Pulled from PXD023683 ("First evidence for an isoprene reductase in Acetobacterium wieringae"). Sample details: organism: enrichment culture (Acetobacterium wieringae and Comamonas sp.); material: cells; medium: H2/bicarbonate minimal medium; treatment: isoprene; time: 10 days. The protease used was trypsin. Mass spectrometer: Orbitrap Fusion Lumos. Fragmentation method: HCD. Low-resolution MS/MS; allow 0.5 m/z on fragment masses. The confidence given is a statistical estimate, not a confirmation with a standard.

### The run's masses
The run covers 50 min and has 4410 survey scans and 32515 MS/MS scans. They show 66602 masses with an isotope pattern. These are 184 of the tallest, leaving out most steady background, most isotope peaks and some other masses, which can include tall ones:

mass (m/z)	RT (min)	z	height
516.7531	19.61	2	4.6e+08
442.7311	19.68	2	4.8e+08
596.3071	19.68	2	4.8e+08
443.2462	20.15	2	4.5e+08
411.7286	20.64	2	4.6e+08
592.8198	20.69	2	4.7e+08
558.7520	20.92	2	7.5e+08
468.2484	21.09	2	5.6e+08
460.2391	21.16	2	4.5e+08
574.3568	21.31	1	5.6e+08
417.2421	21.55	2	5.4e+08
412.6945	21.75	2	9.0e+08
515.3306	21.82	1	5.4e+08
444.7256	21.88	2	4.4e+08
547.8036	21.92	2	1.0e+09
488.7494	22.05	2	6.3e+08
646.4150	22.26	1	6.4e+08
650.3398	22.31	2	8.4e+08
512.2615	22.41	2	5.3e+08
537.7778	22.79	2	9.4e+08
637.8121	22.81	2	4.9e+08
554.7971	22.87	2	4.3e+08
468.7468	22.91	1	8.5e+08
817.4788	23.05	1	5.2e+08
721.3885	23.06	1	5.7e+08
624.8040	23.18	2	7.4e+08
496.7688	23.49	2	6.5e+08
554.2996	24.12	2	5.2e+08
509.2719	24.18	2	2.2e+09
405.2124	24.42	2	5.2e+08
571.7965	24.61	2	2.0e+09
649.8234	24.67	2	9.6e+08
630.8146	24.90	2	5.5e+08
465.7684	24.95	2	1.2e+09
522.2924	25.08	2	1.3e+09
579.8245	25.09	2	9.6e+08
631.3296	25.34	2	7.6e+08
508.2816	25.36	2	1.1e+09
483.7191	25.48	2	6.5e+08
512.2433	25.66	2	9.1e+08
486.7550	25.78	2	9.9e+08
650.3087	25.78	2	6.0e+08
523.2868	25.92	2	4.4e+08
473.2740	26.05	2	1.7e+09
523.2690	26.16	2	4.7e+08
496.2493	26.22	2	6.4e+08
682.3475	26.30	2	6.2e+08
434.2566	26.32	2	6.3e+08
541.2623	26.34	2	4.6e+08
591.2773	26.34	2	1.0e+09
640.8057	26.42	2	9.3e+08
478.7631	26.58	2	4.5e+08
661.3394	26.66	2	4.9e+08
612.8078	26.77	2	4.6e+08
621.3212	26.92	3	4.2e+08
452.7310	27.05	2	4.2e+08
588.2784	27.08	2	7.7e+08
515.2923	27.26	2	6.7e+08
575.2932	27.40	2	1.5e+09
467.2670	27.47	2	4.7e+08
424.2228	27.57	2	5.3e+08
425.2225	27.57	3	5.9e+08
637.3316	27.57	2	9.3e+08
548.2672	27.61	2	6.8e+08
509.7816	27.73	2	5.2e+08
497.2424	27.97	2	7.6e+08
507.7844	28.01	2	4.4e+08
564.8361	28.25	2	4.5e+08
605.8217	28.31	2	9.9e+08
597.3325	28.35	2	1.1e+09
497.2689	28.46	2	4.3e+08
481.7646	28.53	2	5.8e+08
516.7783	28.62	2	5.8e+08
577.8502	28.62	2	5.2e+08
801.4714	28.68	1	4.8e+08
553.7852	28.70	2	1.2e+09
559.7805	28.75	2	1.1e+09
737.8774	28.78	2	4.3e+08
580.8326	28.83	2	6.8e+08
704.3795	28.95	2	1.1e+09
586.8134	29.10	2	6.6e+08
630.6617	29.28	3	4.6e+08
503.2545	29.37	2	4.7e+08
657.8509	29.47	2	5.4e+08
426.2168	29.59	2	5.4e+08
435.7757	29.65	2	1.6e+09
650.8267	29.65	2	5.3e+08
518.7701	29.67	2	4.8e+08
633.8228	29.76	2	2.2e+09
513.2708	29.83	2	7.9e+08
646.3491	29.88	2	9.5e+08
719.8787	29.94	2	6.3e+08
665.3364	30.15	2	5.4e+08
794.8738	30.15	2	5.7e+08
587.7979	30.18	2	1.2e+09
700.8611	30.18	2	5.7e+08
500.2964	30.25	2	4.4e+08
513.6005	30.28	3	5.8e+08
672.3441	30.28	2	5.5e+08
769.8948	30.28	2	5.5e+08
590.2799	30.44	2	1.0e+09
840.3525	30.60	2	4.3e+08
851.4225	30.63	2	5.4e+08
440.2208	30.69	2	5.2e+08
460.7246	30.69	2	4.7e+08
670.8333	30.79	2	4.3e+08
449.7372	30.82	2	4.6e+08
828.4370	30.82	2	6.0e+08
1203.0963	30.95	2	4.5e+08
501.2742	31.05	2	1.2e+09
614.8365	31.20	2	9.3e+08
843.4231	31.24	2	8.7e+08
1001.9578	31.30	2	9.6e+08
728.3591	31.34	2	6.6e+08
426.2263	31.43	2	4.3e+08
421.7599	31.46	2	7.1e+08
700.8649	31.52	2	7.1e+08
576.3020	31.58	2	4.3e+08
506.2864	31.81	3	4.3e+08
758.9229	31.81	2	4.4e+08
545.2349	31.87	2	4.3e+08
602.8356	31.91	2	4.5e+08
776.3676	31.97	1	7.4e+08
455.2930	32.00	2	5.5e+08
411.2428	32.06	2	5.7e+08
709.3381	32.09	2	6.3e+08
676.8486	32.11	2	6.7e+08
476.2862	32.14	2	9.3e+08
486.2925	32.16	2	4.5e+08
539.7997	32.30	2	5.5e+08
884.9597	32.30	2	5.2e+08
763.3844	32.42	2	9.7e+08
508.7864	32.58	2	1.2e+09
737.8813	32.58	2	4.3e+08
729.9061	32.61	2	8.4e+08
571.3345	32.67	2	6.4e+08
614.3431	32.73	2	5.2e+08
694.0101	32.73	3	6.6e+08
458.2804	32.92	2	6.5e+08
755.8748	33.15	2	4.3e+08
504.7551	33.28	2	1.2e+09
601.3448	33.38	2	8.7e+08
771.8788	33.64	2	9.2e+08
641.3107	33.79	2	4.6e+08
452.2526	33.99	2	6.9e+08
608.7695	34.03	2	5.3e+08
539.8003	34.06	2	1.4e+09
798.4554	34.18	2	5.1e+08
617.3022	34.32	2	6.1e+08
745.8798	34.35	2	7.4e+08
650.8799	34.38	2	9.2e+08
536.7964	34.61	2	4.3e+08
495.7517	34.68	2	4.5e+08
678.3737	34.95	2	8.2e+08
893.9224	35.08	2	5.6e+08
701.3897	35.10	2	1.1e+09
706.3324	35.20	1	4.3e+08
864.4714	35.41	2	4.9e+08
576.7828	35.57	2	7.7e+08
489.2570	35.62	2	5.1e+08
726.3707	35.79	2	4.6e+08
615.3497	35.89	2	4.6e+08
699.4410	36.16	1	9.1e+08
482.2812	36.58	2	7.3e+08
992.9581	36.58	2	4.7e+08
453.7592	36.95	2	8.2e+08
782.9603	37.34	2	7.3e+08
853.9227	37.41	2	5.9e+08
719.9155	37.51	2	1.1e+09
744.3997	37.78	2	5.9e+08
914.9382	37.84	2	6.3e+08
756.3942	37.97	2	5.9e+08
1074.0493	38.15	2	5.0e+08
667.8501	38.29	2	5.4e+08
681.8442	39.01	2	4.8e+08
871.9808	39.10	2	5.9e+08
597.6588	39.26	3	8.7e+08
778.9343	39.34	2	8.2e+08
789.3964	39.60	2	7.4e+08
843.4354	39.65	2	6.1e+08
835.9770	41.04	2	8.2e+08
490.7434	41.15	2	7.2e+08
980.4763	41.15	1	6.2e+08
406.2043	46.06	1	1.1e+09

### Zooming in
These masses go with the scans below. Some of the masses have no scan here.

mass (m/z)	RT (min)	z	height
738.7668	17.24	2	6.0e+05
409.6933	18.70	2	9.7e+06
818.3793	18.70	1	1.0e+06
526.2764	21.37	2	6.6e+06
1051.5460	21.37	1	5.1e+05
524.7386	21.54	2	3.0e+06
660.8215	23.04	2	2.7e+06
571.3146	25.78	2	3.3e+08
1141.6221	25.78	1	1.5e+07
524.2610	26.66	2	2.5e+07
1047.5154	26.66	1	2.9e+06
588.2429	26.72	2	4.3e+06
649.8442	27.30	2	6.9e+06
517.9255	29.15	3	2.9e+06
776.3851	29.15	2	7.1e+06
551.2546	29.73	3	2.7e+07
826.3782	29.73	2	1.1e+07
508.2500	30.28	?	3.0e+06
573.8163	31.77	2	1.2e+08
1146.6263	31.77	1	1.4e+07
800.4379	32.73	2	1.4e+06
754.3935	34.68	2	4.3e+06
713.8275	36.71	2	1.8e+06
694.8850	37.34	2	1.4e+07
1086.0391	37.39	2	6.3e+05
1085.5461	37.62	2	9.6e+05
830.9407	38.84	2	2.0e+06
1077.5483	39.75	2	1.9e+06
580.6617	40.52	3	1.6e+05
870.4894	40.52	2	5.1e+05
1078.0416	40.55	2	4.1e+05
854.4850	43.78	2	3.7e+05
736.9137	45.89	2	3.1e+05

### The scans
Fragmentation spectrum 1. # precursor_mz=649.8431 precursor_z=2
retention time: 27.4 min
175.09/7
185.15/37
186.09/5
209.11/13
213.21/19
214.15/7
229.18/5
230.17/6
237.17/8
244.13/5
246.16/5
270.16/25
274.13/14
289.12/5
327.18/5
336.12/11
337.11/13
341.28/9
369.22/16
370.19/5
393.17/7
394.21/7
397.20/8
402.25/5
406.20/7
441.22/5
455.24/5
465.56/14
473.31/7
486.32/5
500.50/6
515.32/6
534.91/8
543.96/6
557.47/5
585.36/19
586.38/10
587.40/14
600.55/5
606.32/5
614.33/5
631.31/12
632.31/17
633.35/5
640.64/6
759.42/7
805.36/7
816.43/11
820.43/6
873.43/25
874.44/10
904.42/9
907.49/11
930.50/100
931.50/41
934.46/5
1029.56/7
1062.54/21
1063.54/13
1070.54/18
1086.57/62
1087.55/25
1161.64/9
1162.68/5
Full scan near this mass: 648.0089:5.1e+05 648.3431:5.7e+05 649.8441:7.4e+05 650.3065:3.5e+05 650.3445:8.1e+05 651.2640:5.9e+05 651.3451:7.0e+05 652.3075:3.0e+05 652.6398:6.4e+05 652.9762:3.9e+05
Match: VIGVGGGGN(+0.98)NAINR
Chance of being right: 0.90
Runners-up: VIGVGGGGNN(+0.98)AINR (0.10)
The fragments leave the site open.
Assigned peaks (best match):
175.09	y1+
289.12	y2+
402.25	y3+
473.31	y4+
587.40	y5+
759.42	y7+
816.43	y8+
873.43	y9+
930.50	y10+
1029.56	y11+
515.32	y11++
1086.57	y12+
543.96	y12++
600.55	y13++
213.21	b2+
270.16	b3+
369.22	b4+
185.15	a2+
341.28	a4+
370.19	b4+ iso1
874.44	y9+ iso1
931.50	y10+ iso1
1087.55	y12+ iso1

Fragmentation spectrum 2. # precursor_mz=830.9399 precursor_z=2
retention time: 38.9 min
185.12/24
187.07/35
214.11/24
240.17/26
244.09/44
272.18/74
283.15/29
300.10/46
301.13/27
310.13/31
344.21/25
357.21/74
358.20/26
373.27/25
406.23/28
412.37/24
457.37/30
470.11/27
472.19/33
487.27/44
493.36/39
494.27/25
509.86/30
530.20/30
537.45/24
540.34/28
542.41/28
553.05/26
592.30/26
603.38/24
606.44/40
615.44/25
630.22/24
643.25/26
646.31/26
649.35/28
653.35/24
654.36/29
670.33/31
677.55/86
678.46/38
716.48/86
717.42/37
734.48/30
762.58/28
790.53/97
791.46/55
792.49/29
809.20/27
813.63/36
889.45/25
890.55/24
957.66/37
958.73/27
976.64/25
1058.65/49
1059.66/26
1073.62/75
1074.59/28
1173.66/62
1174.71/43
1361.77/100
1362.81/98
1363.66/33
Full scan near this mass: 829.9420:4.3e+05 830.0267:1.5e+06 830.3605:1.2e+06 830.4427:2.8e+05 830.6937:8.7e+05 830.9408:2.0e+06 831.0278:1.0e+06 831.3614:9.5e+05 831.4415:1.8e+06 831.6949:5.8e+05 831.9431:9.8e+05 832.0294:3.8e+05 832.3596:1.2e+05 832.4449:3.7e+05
Match: LWGMDTQITQNIIK
Chance of being right: 0.99
Assigned peaks:
373.27	y3+
487.27	y4+
615.44	y5+
716.48	y6+
957.66	y8+
1058.65	y9+
1173.66	y10+
653.35	y11++
1361.77	y12+
300.10	b2+
357.21	b3+
603.38	b5+
406.23	y7-H2O++
283.15	b2-NH3+
272.18	a2+
358.20	b3+ iso1
717.42	y6+ iso1
958.73	y8+ iso1
1059.66	y9+ iso1
1174.71	y10+ iso1
1362.81	y12+ iso1

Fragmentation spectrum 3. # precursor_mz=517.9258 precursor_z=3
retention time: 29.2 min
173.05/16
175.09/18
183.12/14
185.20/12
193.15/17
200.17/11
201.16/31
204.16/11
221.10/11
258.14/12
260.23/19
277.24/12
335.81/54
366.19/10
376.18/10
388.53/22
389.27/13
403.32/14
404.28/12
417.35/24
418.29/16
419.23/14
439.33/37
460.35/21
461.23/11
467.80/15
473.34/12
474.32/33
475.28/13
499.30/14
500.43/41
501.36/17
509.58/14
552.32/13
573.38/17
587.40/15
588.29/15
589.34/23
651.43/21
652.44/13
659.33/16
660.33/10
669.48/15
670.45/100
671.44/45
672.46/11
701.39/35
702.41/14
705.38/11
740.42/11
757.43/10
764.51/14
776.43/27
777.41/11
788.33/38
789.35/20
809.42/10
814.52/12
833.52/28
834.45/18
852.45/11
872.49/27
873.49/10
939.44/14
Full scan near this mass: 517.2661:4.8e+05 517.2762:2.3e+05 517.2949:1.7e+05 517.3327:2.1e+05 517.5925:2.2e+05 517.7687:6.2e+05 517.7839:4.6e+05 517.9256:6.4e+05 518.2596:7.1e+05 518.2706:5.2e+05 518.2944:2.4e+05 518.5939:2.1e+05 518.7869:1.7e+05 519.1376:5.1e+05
Match: RNDDSAEIVIYEK
Chance of being right: 0.99
Assigned peaks:
439.33	y3+
552.32	y4+
651.43	y5+
764.51	y6+
588.29	b5+
659.33	b6+
788.33	b7+
789.35	b7+ iso1

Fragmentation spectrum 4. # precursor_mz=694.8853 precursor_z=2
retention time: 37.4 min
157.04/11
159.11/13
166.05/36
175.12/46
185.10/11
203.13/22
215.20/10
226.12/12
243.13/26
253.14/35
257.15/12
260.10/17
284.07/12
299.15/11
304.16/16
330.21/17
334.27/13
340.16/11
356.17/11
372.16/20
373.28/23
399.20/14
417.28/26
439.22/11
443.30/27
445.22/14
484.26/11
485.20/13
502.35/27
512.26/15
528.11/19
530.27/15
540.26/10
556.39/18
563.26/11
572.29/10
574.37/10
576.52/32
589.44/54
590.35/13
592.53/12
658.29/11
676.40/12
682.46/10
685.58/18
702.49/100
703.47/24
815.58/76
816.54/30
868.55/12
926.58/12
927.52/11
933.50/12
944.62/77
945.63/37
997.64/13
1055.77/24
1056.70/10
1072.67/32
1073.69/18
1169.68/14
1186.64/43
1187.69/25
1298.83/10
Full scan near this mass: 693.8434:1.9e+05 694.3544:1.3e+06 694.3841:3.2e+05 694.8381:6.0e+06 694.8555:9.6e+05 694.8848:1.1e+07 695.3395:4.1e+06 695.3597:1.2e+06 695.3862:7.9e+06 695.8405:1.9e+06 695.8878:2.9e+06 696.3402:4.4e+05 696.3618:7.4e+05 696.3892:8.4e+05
Match: TTNQEIISELIK
Chance of being right: 0.99
Assigned peaks:
260.10	y2+
373.28	y3+
502.35	y4+
589.44	y5+
702.49	y6+
815.58	y7+
944.62	y8+
1072.67	y9+
1186.64	y10+
203.13	b2+
445.22	b4+
574.37	b5+
926.58	y8-H2O+
1169.68	y10-NH3+
185.10	b2-H2O+
299.15	b3-H2O+
175.12	a2+
417.28	a4+
590.35	y5+ iso1
703.47	y6+ iso1
816.54	y7+ iso1
945.63	y8+ iso1
1073.69	y9+ iso1
1187.69	y10+ iso1

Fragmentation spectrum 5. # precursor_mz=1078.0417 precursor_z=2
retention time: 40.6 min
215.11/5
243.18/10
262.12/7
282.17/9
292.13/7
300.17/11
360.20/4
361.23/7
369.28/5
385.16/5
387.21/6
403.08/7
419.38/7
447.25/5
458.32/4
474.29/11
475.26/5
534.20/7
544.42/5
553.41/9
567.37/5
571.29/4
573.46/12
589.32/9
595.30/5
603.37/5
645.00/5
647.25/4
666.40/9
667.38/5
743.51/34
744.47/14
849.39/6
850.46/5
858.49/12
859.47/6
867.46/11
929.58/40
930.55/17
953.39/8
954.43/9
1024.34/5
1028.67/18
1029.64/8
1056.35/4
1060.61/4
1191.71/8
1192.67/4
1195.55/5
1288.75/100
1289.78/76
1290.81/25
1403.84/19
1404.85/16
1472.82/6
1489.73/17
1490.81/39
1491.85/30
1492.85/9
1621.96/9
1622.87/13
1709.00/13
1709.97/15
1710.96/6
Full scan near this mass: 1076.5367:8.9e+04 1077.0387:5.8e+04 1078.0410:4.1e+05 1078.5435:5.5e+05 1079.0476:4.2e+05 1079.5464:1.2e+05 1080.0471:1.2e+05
Match: LEGFSMSDPYVAN(+0.98)GIVIVSR
Chance of being right: 0.95
Assigned peaks:
262.12	y2+
361.23	y3+
474.29	y4+
573.46	y5+
743.51	y7+
858.49	y8+
929.58	y9+
1028.67	y10+
1191.71	y11+
1288.75	y12+
645.00	y12++
1403.84	y13+
1490.81	y14+
1621.96	y15+
1709.00	y16+
243.18	b2+
300.17	b3+
447.25	b4+
534.20	b5+
867.46	b8+
1472.82	y14-H2O+
282.17	b3-H2O+
647.25	b6-H2O+
849.39	b8-H2O+
215.11	a2+
419.38	a4+
744.47	y7+ iso1
859.47	y8+ iso1
930.55	y9+ iso1
1029.64	y10+ iso1
1192.67	y11+ iso1
1289.78	y12+ iso1
1404.85	y13+ iso1
1491.85	y14+ iso1
1709.97	y16+ iso1

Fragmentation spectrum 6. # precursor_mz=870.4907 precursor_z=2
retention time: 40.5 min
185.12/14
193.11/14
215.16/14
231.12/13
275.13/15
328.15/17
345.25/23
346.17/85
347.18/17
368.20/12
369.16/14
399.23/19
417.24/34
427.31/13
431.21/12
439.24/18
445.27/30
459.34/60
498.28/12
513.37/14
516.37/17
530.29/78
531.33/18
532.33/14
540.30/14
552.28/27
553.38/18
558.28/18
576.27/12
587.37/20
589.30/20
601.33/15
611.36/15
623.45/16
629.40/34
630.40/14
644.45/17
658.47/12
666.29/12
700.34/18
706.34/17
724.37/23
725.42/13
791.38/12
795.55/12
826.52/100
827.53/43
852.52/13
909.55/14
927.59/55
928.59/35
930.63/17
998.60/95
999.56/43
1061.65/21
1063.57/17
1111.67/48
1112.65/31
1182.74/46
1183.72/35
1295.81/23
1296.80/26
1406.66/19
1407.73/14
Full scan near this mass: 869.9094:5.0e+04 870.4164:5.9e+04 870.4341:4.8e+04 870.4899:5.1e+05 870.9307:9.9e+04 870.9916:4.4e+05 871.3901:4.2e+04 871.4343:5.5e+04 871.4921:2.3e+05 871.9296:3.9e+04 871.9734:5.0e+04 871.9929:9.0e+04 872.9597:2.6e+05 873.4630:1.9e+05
Match: VDMVLAIATPAAQAIAGK
Chance of being right: 0.99
Assigned peaks:
275.13	y3+
459.34	y5+
587.37	y6+
658.47	y7+
826.52	y9+
927.59	y10+
998.60	y11+
1111.67	y12+
1182.74	y13+
1295.81	y14+
215.16	b2+
346.17	b3+
445.27	b4+
558.28	b5+
629.40	b6+
909.55	y10-H2O+
328.15	b3-H2O+
427.31	b4-H2O+
540.30	b5-H2O+
611.36	b6-H2O+
724.37	b7-H2O+
795.55	b8-H2O+
417.24	a4+
601.33	a6+
630.40	b6+ iso1
725.42	b7-H2O+ iso1
827.53	y9+ iso1
928.59	y10+ iso1
999.56	y11+ iso1
1112.65	y12+ iso1
1183.72	y13+ iso1

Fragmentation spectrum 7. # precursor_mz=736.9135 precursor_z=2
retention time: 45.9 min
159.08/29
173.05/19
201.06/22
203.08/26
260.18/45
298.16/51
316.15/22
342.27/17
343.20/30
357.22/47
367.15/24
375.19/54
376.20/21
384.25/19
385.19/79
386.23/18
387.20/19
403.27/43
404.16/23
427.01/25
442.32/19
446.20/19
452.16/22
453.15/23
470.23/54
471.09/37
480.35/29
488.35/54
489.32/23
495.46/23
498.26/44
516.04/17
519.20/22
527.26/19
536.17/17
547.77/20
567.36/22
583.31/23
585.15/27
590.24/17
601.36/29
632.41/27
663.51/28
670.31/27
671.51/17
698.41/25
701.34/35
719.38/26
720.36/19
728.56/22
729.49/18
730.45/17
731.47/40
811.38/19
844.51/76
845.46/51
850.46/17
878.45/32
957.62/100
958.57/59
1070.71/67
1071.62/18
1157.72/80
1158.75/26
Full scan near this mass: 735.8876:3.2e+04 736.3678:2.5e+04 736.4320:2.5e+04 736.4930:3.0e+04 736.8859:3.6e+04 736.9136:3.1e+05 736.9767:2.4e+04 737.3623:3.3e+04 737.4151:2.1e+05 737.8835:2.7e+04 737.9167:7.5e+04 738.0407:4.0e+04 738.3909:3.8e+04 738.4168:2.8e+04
Match: DSLSLLDQIIDLK
Chance of being right: 0.99
Assigned peaks:
260.18	y2+
375.19	y3+
488.35	y4+
601.36	y5+
729.49	y6+
844.51	y7+
957.62	y8+
1070.71	y9+
1157.72	y10+
203.08	b2+
316.15	b3+
403.27	b4+
357.22	y3-H2O+
298.16	b3-H2O+
385.19	b4-H2O+
498.26	b5-H2O+
386.23	b4-H2O+ iso1
489.32	y4+ iso1
845.46	y7+ iso1
958.57	y8+ iso1
1071.62	y9+ iso1
1158.75	y10+ iso1

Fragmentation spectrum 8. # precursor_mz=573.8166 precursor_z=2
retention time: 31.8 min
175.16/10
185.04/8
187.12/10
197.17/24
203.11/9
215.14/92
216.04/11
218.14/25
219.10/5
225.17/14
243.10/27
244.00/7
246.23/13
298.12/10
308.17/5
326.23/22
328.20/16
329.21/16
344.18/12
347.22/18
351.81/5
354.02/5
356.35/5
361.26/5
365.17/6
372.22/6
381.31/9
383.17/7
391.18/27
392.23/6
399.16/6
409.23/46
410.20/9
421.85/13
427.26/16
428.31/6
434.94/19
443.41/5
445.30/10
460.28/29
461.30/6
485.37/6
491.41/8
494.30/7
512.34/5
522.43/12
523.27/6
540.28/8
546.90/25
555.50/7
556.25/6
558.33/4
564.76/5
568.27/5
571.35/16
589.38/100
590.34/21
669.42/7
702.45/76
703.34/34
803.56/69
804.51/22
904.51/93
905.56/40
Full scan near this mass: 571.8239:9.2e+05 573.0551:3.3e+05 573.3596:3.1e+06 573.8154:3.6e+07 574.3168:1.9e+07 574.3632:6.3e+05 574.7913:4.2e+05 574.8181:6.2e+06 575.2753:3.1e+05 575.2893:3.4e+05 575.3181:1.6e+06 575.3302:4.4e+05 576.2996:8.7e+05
Match: ELTTIELEAK
Chance of being right: 0.99
Assigned peaks:
218.14	y2+
347.22	y3+
460.28	y4+
589.38	y5+
702.45	y6+
351.81	y6++
803.56	y7+
904.51	y8+
243.10	b2+
344.18	b3+
445.30	b4+
558.33	b5+
329.21	y3-H2O+
571.35	y5-H2O+
225.17	b2-H2O+
326.23	b3-H2O+
427.26	b4-H2O+
540.28	b5-H2O+
669.42	b6-H2O+
215.14	a2+
428.31	b4-H2O+ iso1
461.30	y4+ iso1
590.34	y5+ iso1
703.34	y6+ iso1
804.51	y7+ iso1
905.56	y8+ iso1

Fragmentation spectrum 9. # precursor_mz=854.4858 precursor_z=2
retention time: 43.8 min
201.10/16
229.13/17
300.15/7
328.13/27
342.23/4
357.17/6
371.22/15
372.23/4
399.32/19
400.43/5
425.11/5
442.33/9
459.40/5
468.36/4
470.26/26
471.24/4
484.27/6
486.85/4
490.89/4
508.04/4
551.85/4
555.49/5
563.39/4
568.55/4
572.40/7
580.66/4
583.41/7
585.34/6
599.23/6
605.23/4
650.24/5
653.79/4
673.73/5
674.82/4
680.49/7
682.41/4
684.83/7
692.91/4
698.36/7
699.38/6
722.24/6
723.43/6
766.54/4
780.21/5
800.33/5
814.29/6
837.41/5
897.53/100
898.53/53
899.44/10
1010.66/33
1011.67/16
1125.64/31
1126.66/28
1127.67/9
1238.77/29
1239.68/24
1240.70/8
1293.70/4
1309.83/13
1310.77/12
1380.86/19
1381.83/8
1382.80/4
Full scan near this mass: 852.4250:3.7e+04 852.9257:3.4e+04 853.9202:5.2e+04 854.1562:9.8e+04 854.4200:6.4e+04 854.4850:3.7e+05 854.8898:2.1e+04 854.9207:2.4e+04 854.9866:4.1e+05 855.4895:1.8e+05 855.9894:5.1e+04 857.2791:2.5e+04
Match: DIVAALDIPVELGGGIR
Chance of being right: 0.99
Assigned peaks:
459.40	y5+
572.40	y6+
897.53	y9+
1010.66	y10+
1125.64	y11+
563.39	y11++
1238.77	y12+
1309.83	y13+
1380.86	y14+
229.13	b2+
328.13	b3+
399.32	b4+
470.26	b5+
583.41	b6+
698.36	b7+
680.49	b7-H2O+
201.10	a2+
300.15	a3+
371.22	a4+
442.33	a5+ or y5-NH3+
400.43	b4+ iso1
471.24	b5+ iso1
898.53	y9+ iso1
1011.67	y10+ iso1
1126.66	y11+ iso1
1239.68	y12+ iso1
1310.77	y13+ iso1
1381.83	y14+ iso1

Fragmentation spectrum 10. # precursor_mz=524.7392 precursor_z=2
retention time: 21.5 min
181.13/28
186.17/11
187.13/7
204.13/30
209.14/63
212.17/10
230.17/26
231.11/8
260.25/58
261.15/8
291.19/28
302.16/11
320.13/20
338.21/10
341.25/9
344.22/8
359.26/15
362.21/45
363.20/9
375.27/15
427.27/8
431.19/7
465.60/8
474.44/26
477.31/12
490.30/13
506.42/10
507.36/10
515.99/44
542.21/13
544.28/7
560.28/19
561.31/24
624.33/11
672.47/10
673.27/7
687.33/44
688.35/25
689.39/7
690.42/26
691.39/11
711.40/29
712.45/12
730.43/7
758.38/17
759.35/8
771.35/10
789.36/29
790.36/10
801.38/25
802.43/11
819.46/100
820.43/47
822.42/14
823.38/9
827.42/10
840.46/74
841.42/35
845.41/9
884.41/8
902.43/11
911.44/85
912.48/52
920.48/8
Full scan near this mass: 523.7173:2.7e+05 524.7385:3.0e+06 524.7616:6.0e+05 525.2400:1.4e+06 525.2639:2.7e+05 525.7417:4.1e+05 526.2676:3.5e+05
Match: HAESFDASGK
Chance of being right: 0.99
Assigned peaks:
204.13	y2+
291.19	y3+
362.21	y4+
477.31	y5+
624.33	y6+
711.40	y7+
840.46	y8+
911.44	y9+
209.14	b2+
338.21	b3+
687.33	b6+
758.38	b7+
845.41	b8+
902.43	b9+
186.17	y2-H2O+
822.42	y8-H2O+
320.13	b3-H2O+
827.42	b8-H2O+
884.41	b9-H2O+
181.13	a2+
544.28	a5+
730.43	a7+
344.22	y4-H2O+ or b6++
515.99	p-H2O++
363.20	y4+ iso1
688.35	b6+ iso1
712.45	y7+ iso1
759.35	b7+ iso1
841.42	y8+ iso1
912.48	y9+ iso1

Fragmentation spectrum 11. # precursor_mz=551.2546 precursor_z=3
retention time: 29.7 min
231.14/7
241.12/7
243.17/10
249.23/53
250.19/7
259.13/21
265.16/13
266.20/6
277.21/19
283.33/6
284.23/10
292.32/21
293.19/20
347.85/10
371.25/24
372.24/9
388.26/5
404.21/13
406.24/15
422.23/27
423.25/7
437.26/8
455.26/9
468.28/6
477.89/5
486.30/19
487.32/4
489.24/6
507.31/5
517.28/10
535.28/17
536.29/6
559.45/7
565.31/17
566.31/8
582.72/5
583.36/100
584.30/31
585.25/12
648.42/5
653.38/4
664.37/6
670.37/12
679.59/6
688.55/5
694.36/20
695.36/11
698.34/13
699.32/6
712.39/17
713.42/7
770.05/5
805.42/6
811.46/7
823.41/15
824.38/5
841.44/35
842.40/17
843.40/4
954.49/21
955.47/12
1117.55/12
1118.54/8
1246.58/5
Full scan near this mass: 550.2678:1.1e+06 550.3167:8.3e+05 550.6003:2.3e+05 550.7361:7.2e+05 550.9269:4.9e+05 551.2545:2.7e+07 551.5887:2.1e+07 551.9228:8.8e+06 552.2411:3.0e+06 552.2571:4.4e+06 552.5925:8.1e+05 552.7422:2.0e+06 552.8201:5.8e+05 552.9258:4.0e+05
Match: LYEEYLEEPN(+0.98)SHK
Chance of being right: 0.95
Assigned peaks:
284.23	y2+
371.25	y3+
486.30	y4+
583.36	y5+
292.32	y5++
712.39	y6+
841.44	y7+
954.49	y8+
477.89	y8++
1117.55	y9+
559.45	y9++
1246.58	y10+
688.55	y11++
770.05	y12++
277.21	b2+
406.24	b3+
535.28	b4+
698.34	b5+
811.46	b6+
468.28	y4-H2O+
565.31	y5-H2O+
694.36	y6-H2O+
347.85	y6-H2O++
823.41	y7-H2O+
388.26	b3-H2O+
517.28	b4-H2O+
249.23	a2+
507.31	a4+
670.37	a5+
372.24	y3+ iso1
487.32	y4+ iso1
536.29	b4+ iso1
584.30	y5+ iso1
695.36	y6-H2O+ iso1
699.32	b5+ iso1
713.42	y6+ iso1
842.40	y7+ iso1
955.47	y8+ iso1
1118.54	y9+ iso1

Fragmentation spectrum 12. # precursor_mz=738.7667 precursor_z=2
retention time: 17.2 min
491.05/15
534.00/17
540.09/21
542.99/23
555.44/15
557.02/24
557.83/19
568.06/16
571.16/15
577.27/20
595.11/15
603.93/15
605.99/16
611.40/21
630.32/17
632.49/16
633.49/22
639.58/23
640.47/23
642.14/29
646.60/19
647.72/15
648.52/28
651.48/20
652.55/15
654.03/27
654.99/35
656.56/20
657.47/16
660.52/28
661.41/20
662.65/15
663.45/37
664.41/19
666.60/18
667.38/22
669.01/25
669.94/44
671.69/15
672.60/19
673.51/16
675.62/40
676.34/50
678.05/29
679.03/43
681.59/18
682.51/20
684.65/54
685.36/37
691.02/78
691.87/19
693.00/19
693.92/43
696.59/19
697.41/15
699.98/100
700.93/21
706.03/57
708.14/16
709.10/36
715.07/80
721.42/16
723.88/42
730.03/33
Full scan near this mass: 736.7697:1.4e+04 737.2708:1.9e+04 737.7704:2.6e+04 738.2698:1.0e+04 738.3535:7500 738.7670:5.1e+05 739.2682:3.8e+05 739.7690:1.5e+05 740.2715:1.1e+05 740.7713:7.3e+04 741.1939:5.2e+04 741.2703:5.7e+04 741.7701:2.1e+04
Match: no reliable match

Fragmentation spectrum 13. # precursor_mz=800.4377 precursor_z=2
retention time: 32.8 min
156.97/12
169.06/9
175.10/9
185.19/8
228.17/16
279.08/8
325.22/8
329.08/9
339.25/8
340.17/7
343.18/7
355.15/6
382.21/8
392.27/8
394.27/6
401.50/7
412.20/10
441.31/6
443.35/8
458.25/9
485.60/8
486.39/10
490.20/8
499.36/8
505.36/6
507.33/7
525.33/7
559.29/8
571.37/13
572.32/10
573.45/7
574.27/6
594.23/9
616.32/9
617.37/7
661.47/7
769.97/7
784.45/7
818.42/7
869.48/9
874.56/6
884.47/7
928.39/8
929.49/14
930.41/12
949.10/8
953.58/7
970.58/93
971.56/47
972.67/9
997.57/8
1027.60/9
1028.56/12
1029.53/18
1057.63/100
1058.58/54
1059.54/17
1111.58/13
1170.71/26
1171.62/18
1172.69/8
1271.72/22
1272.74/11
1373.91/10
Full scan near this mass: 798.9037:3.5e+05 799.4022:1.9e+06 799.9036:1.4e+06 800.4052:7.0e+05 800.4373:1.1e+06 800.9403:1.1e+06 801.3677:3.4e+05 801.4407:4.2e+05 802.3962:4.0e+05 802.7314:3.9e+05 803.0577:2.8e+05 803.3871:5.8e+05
Match: GVATTISPQETGGILR
Chance of being right: 0.99
Assigned peaks:
175.10	y1+
401.50	y3+
458.25	y4+
616.32	y6+
970.58	y9+
1057.63	y10+
1170.71	y11+
1271.72	y12+
228.17	b3+
329.08	b4+
441.31	y4-NH3+
953.58	y9-NH3+
412.20	b5-H2O+
525.33	b6-H2O+
971.56	y9+ iso1
1058.58	y10+ iso1
1171.62	y11+ iso1
1272.74	y12+ iso1

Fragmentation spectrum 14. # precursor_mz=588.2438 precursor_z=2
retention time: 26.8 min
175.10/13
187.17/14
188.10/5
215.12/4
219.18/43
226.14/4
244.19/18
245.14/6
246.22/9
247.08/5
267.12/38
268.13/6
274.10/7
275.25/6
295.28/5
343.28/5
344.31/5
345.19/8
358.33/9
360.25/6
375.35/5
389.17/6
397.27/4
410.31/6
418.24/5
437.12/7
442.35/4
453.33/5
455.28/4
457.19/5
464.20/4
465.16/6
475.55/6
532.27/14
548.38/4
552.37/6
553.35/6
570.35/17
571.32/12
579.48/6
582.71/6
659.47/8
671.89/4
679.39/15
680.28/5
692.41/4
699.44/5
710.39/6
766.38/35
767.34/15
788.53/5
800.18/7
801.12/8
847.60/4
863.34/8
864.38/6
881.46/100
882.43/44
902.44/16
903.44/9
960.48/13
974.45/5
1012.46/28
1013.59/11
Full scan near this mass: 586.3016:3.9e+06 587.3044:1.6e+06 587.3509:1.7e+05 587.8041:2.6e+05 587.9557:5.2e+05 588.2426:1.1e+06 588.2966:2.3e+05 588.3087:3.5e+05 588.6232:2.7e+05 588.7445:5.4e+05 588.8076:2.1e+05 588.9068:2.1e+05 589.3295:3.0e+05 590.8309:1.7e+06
Match: YMDSFNNER
Chance of being right: 0.99
Assigned peaks:
175.10	y1+
418.24	y3+
532.27	y4+
679.39	y5+
766.38	y6+
881.46	y7+
1012.46	y8+
295.28	b2+
410.31	b3+
863.34	y7-H2O+
267.12	a2+
680.28	y5+ iso1
767.34	y6+ iso1
882.43	y7+ iso1
1013.59	y8+ iso1

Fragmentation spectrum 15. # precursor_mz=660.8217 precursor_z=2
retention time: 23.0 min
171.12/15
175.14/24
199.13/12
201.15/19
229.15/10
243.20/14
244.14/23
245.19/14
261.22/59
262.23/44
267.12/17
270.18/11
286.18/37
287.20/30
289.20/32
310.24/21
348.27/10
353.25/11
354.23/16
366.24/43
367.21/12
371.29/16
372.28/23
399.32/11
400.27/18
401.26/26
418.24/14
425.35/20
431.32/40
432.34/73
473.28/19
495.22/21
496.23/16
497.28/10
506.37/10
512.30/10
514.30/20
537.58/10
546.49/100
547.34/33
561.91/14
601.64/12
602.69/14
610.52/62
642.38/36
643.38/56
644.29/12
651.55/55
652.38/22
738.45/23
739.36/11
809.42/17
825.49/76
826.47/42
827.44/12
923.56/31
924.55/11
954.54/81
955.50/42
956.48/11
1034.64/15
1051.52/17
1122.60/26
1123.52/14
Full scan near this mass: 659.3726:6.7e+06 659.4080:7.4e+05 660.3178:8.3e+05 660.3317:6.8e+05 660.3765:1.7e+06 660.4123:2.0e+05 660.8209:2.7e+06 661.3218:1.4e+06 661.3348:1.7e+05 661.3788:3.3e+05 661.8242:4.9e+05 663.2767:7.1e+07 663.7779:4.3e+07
Match: TPAQNAQHYYK
Chance of being right: 0.95
Assigned peaks:
310.24	y2+
473.28	y3+
738.45	y5+
809.42	y6+
923.56	y7+
1051.52	y8+
1122.60	y9+
561.91	y9++
199.13	b2+
270.18	b3+
512.30	b5+
1034.64	y8-NH3+
495.22	b5-NH3+
171.12	a2+
610.52	y4+ or y10++
651.55	p-H2O++
739.36	y5+ iso1
924.55	y7+ iso1
1123.52	y9+ iso1

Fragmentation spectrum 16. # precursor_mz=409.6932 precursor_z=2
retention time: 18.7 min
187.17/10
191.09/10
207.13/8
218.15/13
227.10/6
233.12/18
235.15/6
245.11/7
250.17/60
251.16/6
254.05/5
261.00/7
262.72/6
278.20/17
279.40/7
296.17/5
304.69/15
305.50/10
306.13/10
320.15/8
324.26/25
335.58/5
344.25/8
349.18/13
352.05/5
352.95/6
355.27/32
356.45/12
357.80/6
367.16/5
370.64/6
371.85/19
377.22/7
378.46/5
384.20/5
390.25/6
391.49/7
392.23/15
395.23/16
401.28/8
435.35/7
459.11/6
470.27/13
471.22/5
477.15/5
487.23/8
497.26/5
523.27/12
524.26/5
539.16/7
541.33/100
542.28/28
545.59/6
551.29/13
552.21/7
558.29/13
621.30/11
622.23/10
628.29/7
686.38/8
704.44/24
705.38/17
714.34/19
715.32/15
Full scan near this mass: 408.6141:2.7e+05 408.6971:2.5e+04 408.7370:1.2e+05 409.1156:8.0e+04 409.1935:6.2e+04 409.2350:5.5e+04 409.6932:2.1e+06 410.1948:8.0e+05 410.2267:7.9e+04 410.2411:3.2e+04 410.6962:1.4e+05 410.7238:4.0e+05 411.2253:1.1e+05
Match: NYADHAK
Chance of being right: 0.95
Assigned peaks:
218.15	y2+
355.27	y3+
470.27	y4+
541.33	y5+
704.44	y6+
278.20	b2+
349.18	b3+
523.27	y5-H2O+
686.38	y6-H2O+
250.17	a2+
471.22	y4+ iso1
542.28	y5+ iso1

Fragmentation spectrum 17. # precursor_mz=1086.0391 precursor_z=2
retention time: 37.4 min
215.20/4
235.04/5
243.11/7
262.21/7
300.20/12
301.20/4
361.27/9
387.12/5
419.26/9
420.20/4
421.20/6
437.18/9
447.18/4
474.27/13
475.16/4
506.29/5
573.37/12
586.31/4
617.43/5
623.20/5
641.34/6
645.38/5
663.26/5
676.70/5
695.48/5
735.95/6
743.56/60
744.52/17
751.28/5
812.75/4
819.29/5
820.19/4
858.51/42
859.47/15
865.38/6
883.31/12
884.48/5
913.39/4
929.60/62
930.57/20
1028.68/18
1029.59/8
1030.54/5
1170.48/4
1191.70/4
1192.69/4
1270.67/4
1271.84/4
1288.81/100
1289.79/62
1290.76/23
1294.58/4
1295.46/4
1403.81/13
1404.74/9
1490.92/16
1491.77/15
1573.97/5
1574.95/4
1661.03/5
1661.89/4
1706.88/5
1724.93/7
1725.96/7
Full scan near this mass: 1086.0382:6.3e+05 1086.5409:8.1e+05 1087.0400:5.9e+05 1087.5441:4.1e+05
Relative to scan 5, this peptide measures about 15.99 Da heavier. The peaks in common include that scan's y7+, y8+, y9+, y10+, y11+, y12+, y13+ and y14+. Shifted by that mass: that scan's b8+ to 883.31, y16+ to 1724.93.
Match: LEGFSM(+15.99)SDPYVAN(+0.98)GIVIVSR
Chance of being right: 0.95
Assigned peaks:
262.21	y2+
361.27	y3+
474.27	y4+
573.37	y5+
743.56	y7+
858.51	y8+
929.60	y9+
1028.68	y10+
1191.70	y11+
1288.81	y12+
1403.81	y13+
1490.92	y14+
1724.93	y16+
243.11	b2+
300.20	b3+
447.18	b4+
883.31	b8+
1271.84	y12-NH3+
1706.88	y16-H2O+
663.26	b6-H2O+
865.38	b8-H2O+
215.20	a2+
419.26	a4+
506.29	a5+
475.16	y4+ iso1
744.52	y7+ iso1
859.47	y8+ iso1
884.48	b8+ iso1
930.57	y9+ iso1
1289.79	y12+ iso1
1404.74	y13+ iso1
1491.77	y14+ iso1
1725.96	y16+ iso1

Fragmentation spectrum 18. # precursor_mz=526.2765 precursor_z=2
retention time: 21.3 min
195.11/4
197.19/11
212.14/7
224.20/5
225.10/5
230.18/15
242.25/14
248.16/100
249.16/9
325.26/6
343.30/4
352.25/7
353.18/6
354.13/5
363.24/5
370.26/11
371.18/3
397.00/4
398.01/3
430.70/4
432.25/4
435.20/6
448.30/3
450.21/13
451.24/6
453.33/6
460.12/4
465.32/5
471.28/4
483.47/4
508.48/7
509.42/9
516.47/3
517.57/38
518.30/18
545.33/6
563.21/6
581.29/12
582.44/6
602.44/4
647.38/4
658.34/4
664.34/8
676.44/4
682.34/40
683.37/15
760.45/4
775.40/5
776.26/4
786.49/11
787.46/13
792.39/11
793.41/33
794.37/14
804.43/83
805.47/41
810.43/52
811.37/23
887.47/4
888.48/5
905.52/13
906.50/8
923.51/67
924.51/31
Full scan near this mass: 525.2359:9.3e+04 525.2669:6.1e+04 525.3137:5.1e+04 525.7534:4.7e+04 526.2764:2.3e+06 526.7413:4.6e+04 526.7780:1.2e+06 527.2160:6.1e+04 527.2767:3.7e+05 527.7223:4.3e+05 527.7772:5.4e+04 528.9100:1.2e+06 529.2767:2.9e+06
Match: KLQTMSDTK
Chance of being right: 0.99
Assigned peaks:
248.16	y2+
363.24	y3+
450.21	y4+
581.29	y5+
682.34	y6+
810.43	y7+
923.51	y8+
242.25	b2+
370.26	b3+
471.28	b4+
602.44	b5+
804.43	b7+
905.52	b8+
230.18	y2-H2O+
432.25	y4-H2O+
563.21	y5-H2O+
664.34	y6-H2O+
792.39	y7-H2O+
793.41	y7-NH3+
224.20	b2-H2O+
225.10	b2-NH3+
352.25	b3-H2O+
786.49	b7-H2O+
787.46	b7-NH3+
887.47	b8-H2O+
888.48	b8-NH3+
517.57	p-H2O++
371.18	b3+ iso1
582.44	y5+ iso1
683.37	y6+ iso1
794.37	y7-NH3+ iso1
805.47	b7+ iso1
811.37	y7+ iso1
924.51	y8+ iso1

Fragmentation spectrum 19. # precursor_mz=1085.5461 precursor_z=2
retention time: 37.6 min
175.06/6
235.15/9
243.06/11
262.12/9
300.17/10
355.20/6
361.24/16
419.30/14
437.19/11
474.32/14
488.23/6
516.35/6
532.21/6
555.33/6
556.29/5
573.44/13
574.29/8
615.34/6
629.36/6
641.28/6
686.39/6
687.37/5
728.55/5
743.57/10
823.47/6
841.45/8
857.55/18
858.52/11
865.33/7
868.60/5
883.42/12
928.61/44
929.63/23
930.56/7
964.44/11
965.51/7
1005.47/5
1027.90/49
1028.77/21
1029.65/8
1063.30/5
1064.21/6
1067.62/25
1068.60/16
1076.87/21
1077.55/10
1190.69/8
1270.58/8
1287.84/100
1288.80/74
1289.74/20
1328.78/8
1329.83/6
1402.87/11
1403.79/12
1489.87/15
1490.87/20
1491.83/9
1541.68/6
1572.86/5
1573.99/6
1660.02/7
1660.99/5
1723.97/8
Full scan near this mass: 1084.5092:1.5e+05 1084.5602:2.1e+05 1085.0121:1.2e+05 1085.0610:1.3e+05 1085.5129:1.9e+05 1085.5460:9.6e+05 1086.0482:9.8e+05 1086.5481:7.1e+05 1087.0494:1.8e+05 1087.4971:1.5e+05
Against scan 17, this peptide measures about 0.99 Da lighter. Shared peaks include scan 17's b2+, b3+, b8+, y2+, y3+, y4+, y5+ and y7+.
Match: LEGFSM(+15.99)SDPYVANGIVIVSR
Chance of being right: 0.99
Assigned peaks:
175.06	y1+
262.12	y2+
361.24	y3+
474.32	y4+
573.44	y5+
686.39	y6+
743.57	y7+
857.55	y8+
928.61	y9+
1027.90	y10+
1190.69	y11+
1287.84	y12+
1402.87	y13+
1489.87	y14+
1723.97	y16+
964.44	y18++
243.06	b2+
300.17	b3+
883.42	b8+
555.33	y5-H2O+
516.35	b5-H2O+
865.33	b8-H2O+
419.30	a4+
1076.87	p-H2O++
858.52	y8+ iso1
929.63	y9+ iso1
1028.77	y10+ iso1
1288.80	y12+ iso1
1403.79	y13+ iso1

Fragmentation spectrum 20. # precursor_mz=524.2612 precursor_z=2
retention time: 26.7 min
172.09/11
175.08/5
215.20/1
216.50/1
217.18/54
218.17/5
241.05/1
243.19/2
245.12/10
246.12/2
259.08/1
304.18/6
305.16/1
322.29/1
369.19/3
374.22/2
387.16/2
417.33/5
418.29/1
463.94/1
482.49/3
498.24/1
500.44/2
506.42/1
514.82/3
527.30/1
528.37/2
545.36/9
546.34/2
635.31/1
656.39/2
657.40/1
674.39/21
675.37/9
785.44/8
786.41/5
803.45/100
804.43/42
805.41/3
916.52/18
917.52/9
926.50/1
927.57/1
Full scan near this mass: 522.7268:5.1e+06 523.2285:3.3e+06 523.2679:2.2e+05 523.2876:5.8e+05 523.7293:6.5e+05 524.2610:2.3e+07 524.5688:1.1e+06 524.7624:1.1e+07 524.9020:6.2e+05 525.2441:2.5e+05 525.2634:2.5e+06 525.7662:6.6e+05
Match: MIEEQIER
Chance of being right: 0.99
Assigned peaks:
175.08	y1+
304.18	y2+
417.33	y3+
545.36	y4+
674.39	y5+
803.45	y6+
916.52	y7+
245.12	b2+
374.22	b3+
528.37	y4-NH3+
656.39	y5-H2O+
785.44	y6-H2O+
217.18	a2+
418.29	y3+ iso1
546.34	y4+ iso1
675.37	y5+ iso1
804.43	y6+ iso1
917.52	y7+ iso1

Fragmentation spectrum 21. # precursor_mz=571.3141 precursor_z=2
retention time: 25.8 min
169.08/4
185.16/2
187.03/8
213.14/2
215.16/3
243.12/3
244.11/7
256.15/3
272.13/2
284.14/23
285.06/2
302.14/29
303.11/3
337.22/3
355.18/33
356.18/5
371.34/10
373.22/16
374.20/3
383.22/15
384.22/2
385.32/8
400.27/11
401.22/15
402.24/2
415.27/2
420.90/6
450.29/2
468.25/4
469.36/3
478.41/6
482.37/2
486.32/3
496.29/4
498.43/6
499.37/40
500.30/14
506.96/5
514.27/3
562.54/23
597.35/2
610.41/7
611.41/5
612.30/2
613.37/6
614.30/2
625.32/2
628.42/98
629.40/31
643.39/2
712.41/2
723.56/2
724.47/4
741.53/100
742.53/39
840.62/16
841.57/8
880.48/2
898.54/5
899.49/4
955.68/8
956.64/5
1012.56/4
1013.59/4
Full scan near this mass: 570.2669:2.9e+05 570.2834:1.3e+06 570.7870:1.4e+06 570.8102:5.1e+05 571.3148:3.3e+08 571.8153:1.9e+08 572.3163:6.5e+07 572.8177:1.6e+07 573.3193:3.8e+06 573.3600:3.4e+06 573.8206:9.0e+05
Match: EGDVIEVRPK
Chance of being right: 0.99
Assigned peaks:
244.11	y2+
400.27	y3+
499.37	y4+
628.42	y5+
741.53	y6+
371.34	y6++
840.62	y7+
420.90	y7++
955.68	y8+
478.41	y8++
1012.56	y9+
506.96	y9++
187.03	b2+
302.14	b3+
401.22	b4+
514.27	b5+
643.39	b6+
898.54	b8+
482.37	y4-NH3+
610.41	y5-H2O+
169.08	b2-H2O+
284.14	b3-H2O+
383.22	b4-H2O+
496.29	b5-H2O+
625.32	b6-H2O+
880.48	b8-H2O+
373.22	a4+
486.32	a5+
562.54	p-H2O++
402.24	b4+ iso1
500.30	y4+ iso1
629.40	y5+ iso1
742.53	y6+ iso1
841.57	y7+ iso1
899.49	b8+ iso1
956.64	y8+ iso1

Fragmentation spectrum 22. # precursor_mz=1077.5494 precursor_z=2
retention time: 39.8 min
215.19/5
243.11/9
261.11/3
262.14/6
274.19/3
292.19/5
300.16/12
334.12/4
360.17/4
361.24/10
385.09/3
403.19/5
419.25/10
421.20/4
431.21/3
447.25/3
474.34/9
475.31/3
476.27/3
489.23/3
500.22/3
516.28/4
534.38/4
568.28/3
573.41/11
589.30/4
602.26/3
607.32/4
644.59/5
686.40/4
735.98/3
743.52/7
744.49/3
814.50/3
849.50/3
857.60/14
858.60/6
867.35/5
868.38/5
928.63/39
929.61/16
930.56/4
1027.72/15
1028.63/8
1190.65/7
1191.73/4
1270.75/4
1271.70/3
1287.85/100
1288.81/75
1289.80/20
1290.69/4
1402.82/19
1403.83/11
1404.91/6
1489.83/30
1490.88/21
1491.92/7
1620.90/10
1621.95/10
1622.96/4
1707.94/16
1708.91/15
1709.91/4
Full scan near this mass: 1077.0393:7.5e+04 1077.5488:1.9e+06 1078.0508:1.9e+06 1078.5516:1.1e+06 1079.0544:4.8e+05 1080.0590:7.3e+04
Relative to scan 5, this peptide measures about 0.98 Da lighter. Shared peaks include scan 5's b5+, b8+, y2+, y3+, y4+, y5+, y7+ and y12++.
Match: LEGFSMSDPYVANGIVIVSR
Chance of being right: 0.99
Assigned peaks:
262.14	y2+
361.24	y3+
474.34	y4+
573.41	y5+
686.40	y6+
743.52	y7+
857.60	y8+
928.63	y9+
1027.72	y10+
1190.65	y11+
1287.85	y12+
644.59	y12++
1402.82	y13+
1489.83	y14+
1620.90	y15+
1707.94	y16+
243.11	b2+
300.16	b3+
447.25	b4+
534.38	b5+
867.35	b8+
1270.75	y12-NH3+
516.28	b5-H2O+
849.50	b8-H2O+
215.19	a2+
419.25	a4+
475.31	y4+ iso1
744.49	y7+ iso1
858.60	y8+ iso1
929.61	y9+ iso1
1028.63	y10+ iso1
1191.73	y11+ iso1
1271.70	y12-NH3+ iso1
1288.81	y12+ iso1
1403.83	y13+ iso1
1490.88	y14+ iso1
1621.95	y15+ iso1
1708.91	y16+ iso1

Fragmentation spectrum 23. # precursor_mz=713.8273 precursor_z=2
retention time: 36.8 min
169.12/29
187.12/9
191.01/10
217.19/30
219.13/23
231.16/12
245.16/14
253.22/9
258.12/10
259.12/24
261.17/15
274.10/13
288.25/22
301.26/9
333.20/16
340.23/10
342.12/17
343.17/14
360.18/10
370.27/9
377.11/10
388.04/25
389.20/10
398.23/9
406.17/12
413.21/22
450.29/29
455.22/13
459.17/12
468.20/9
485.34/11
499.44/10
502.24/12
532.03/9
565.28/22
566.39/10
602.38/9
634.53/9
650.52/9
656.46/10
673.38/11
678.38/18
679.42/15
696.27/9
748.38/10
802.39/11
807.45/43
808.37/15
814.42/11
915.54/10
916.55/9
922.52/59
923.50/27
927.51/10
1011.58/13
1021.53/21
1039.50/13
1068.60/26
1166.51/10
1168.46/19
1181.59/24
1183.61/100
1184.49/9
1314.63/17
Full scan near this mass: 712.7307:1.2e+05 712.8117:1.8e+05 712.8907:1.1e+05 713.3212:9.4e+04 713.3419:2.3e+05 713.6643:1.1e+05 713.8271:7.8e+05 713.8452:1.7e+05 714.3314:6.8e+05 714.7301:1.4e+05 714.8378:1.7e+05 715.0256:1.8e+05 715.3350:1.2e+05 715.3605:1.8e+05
Match: EEFVDEIDGFAR
Chance of being right: 0.99
Assigned peaks:
450.29	y4+
565.28	y5+
678.38	y6+
807.45	y7+
922.52	y8+
1021.53	y9+
1168.46	y10+
259.12	b2+
406.17	b3+
1181.59	b10+
231.16	a2+
566.39	y5+ iso1
808.37	y7+ iso1
923.50	y8+ iso1

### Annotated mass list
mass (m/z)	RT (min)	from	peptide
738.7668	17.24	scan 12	not assigned
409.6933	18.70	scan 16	NYADHAK
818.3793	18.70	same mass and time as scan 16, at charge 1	NYADHAK
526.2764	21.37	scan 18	KLQTMSDTK
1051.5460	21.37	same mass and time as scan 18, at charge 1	KLQTMSDTK
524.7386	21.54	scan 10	HAESFDASGK
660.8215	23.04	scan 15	TPAQNAQHYYK
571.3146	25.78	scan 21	EGDVIEVRPK
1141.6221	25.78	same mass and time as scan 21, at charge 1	EGDVIEVRPK
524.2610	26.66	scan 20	MIEEQIER
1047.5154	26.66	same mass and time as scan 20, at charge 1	MIEEQIER
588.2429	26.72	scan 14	YMDSFNNER
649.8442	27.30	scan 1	VIGVGGGGN(+0.98)NAINR (site uncertain)
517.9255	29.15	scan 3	RNDDSAEIVIYEK
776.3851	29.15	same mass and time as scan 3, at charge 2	RNDDSAEIVIYEK
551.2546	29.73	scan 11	LYEEYLEEPN(+0.98)SHK
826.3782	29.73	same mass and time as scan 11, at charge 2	LYEEYLEEPN(+0.98)SHK
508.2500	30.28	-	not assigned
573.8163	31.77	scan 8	ELTTIELEAK
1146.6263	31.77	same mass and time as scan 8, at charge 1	ELTTIELEAK
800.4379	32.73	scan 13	GVATTISPQETGGILR
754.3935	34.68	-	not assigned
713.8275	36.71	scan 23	EEFVDEIDGFAR
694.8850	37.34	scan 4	TTNQEIISELIK
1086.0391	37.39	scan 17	LEGFSM(+15.99)SDPYVAN(+0.98)GIVIVSR
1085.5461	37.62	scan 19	LEGFSM(+15.99)SDPYVANGIVIVSR
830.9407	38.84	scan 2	LWGMDTQITQNIIK
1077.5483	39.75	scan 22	LEGFSMSDPYVANGIVIVSR
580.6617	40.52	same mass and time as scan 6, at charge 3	VDMVLAIATPAAQAIAGK
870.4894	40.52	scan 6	VDMVLAIATPAAQAIAGK
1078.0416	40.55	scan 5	LEGFSMSDPYVAN(+0.98)GIVIVSR
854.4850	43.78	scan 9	DIVAALDIPVELGGGIR
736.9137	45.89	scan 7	DSLSLLDQIIDLK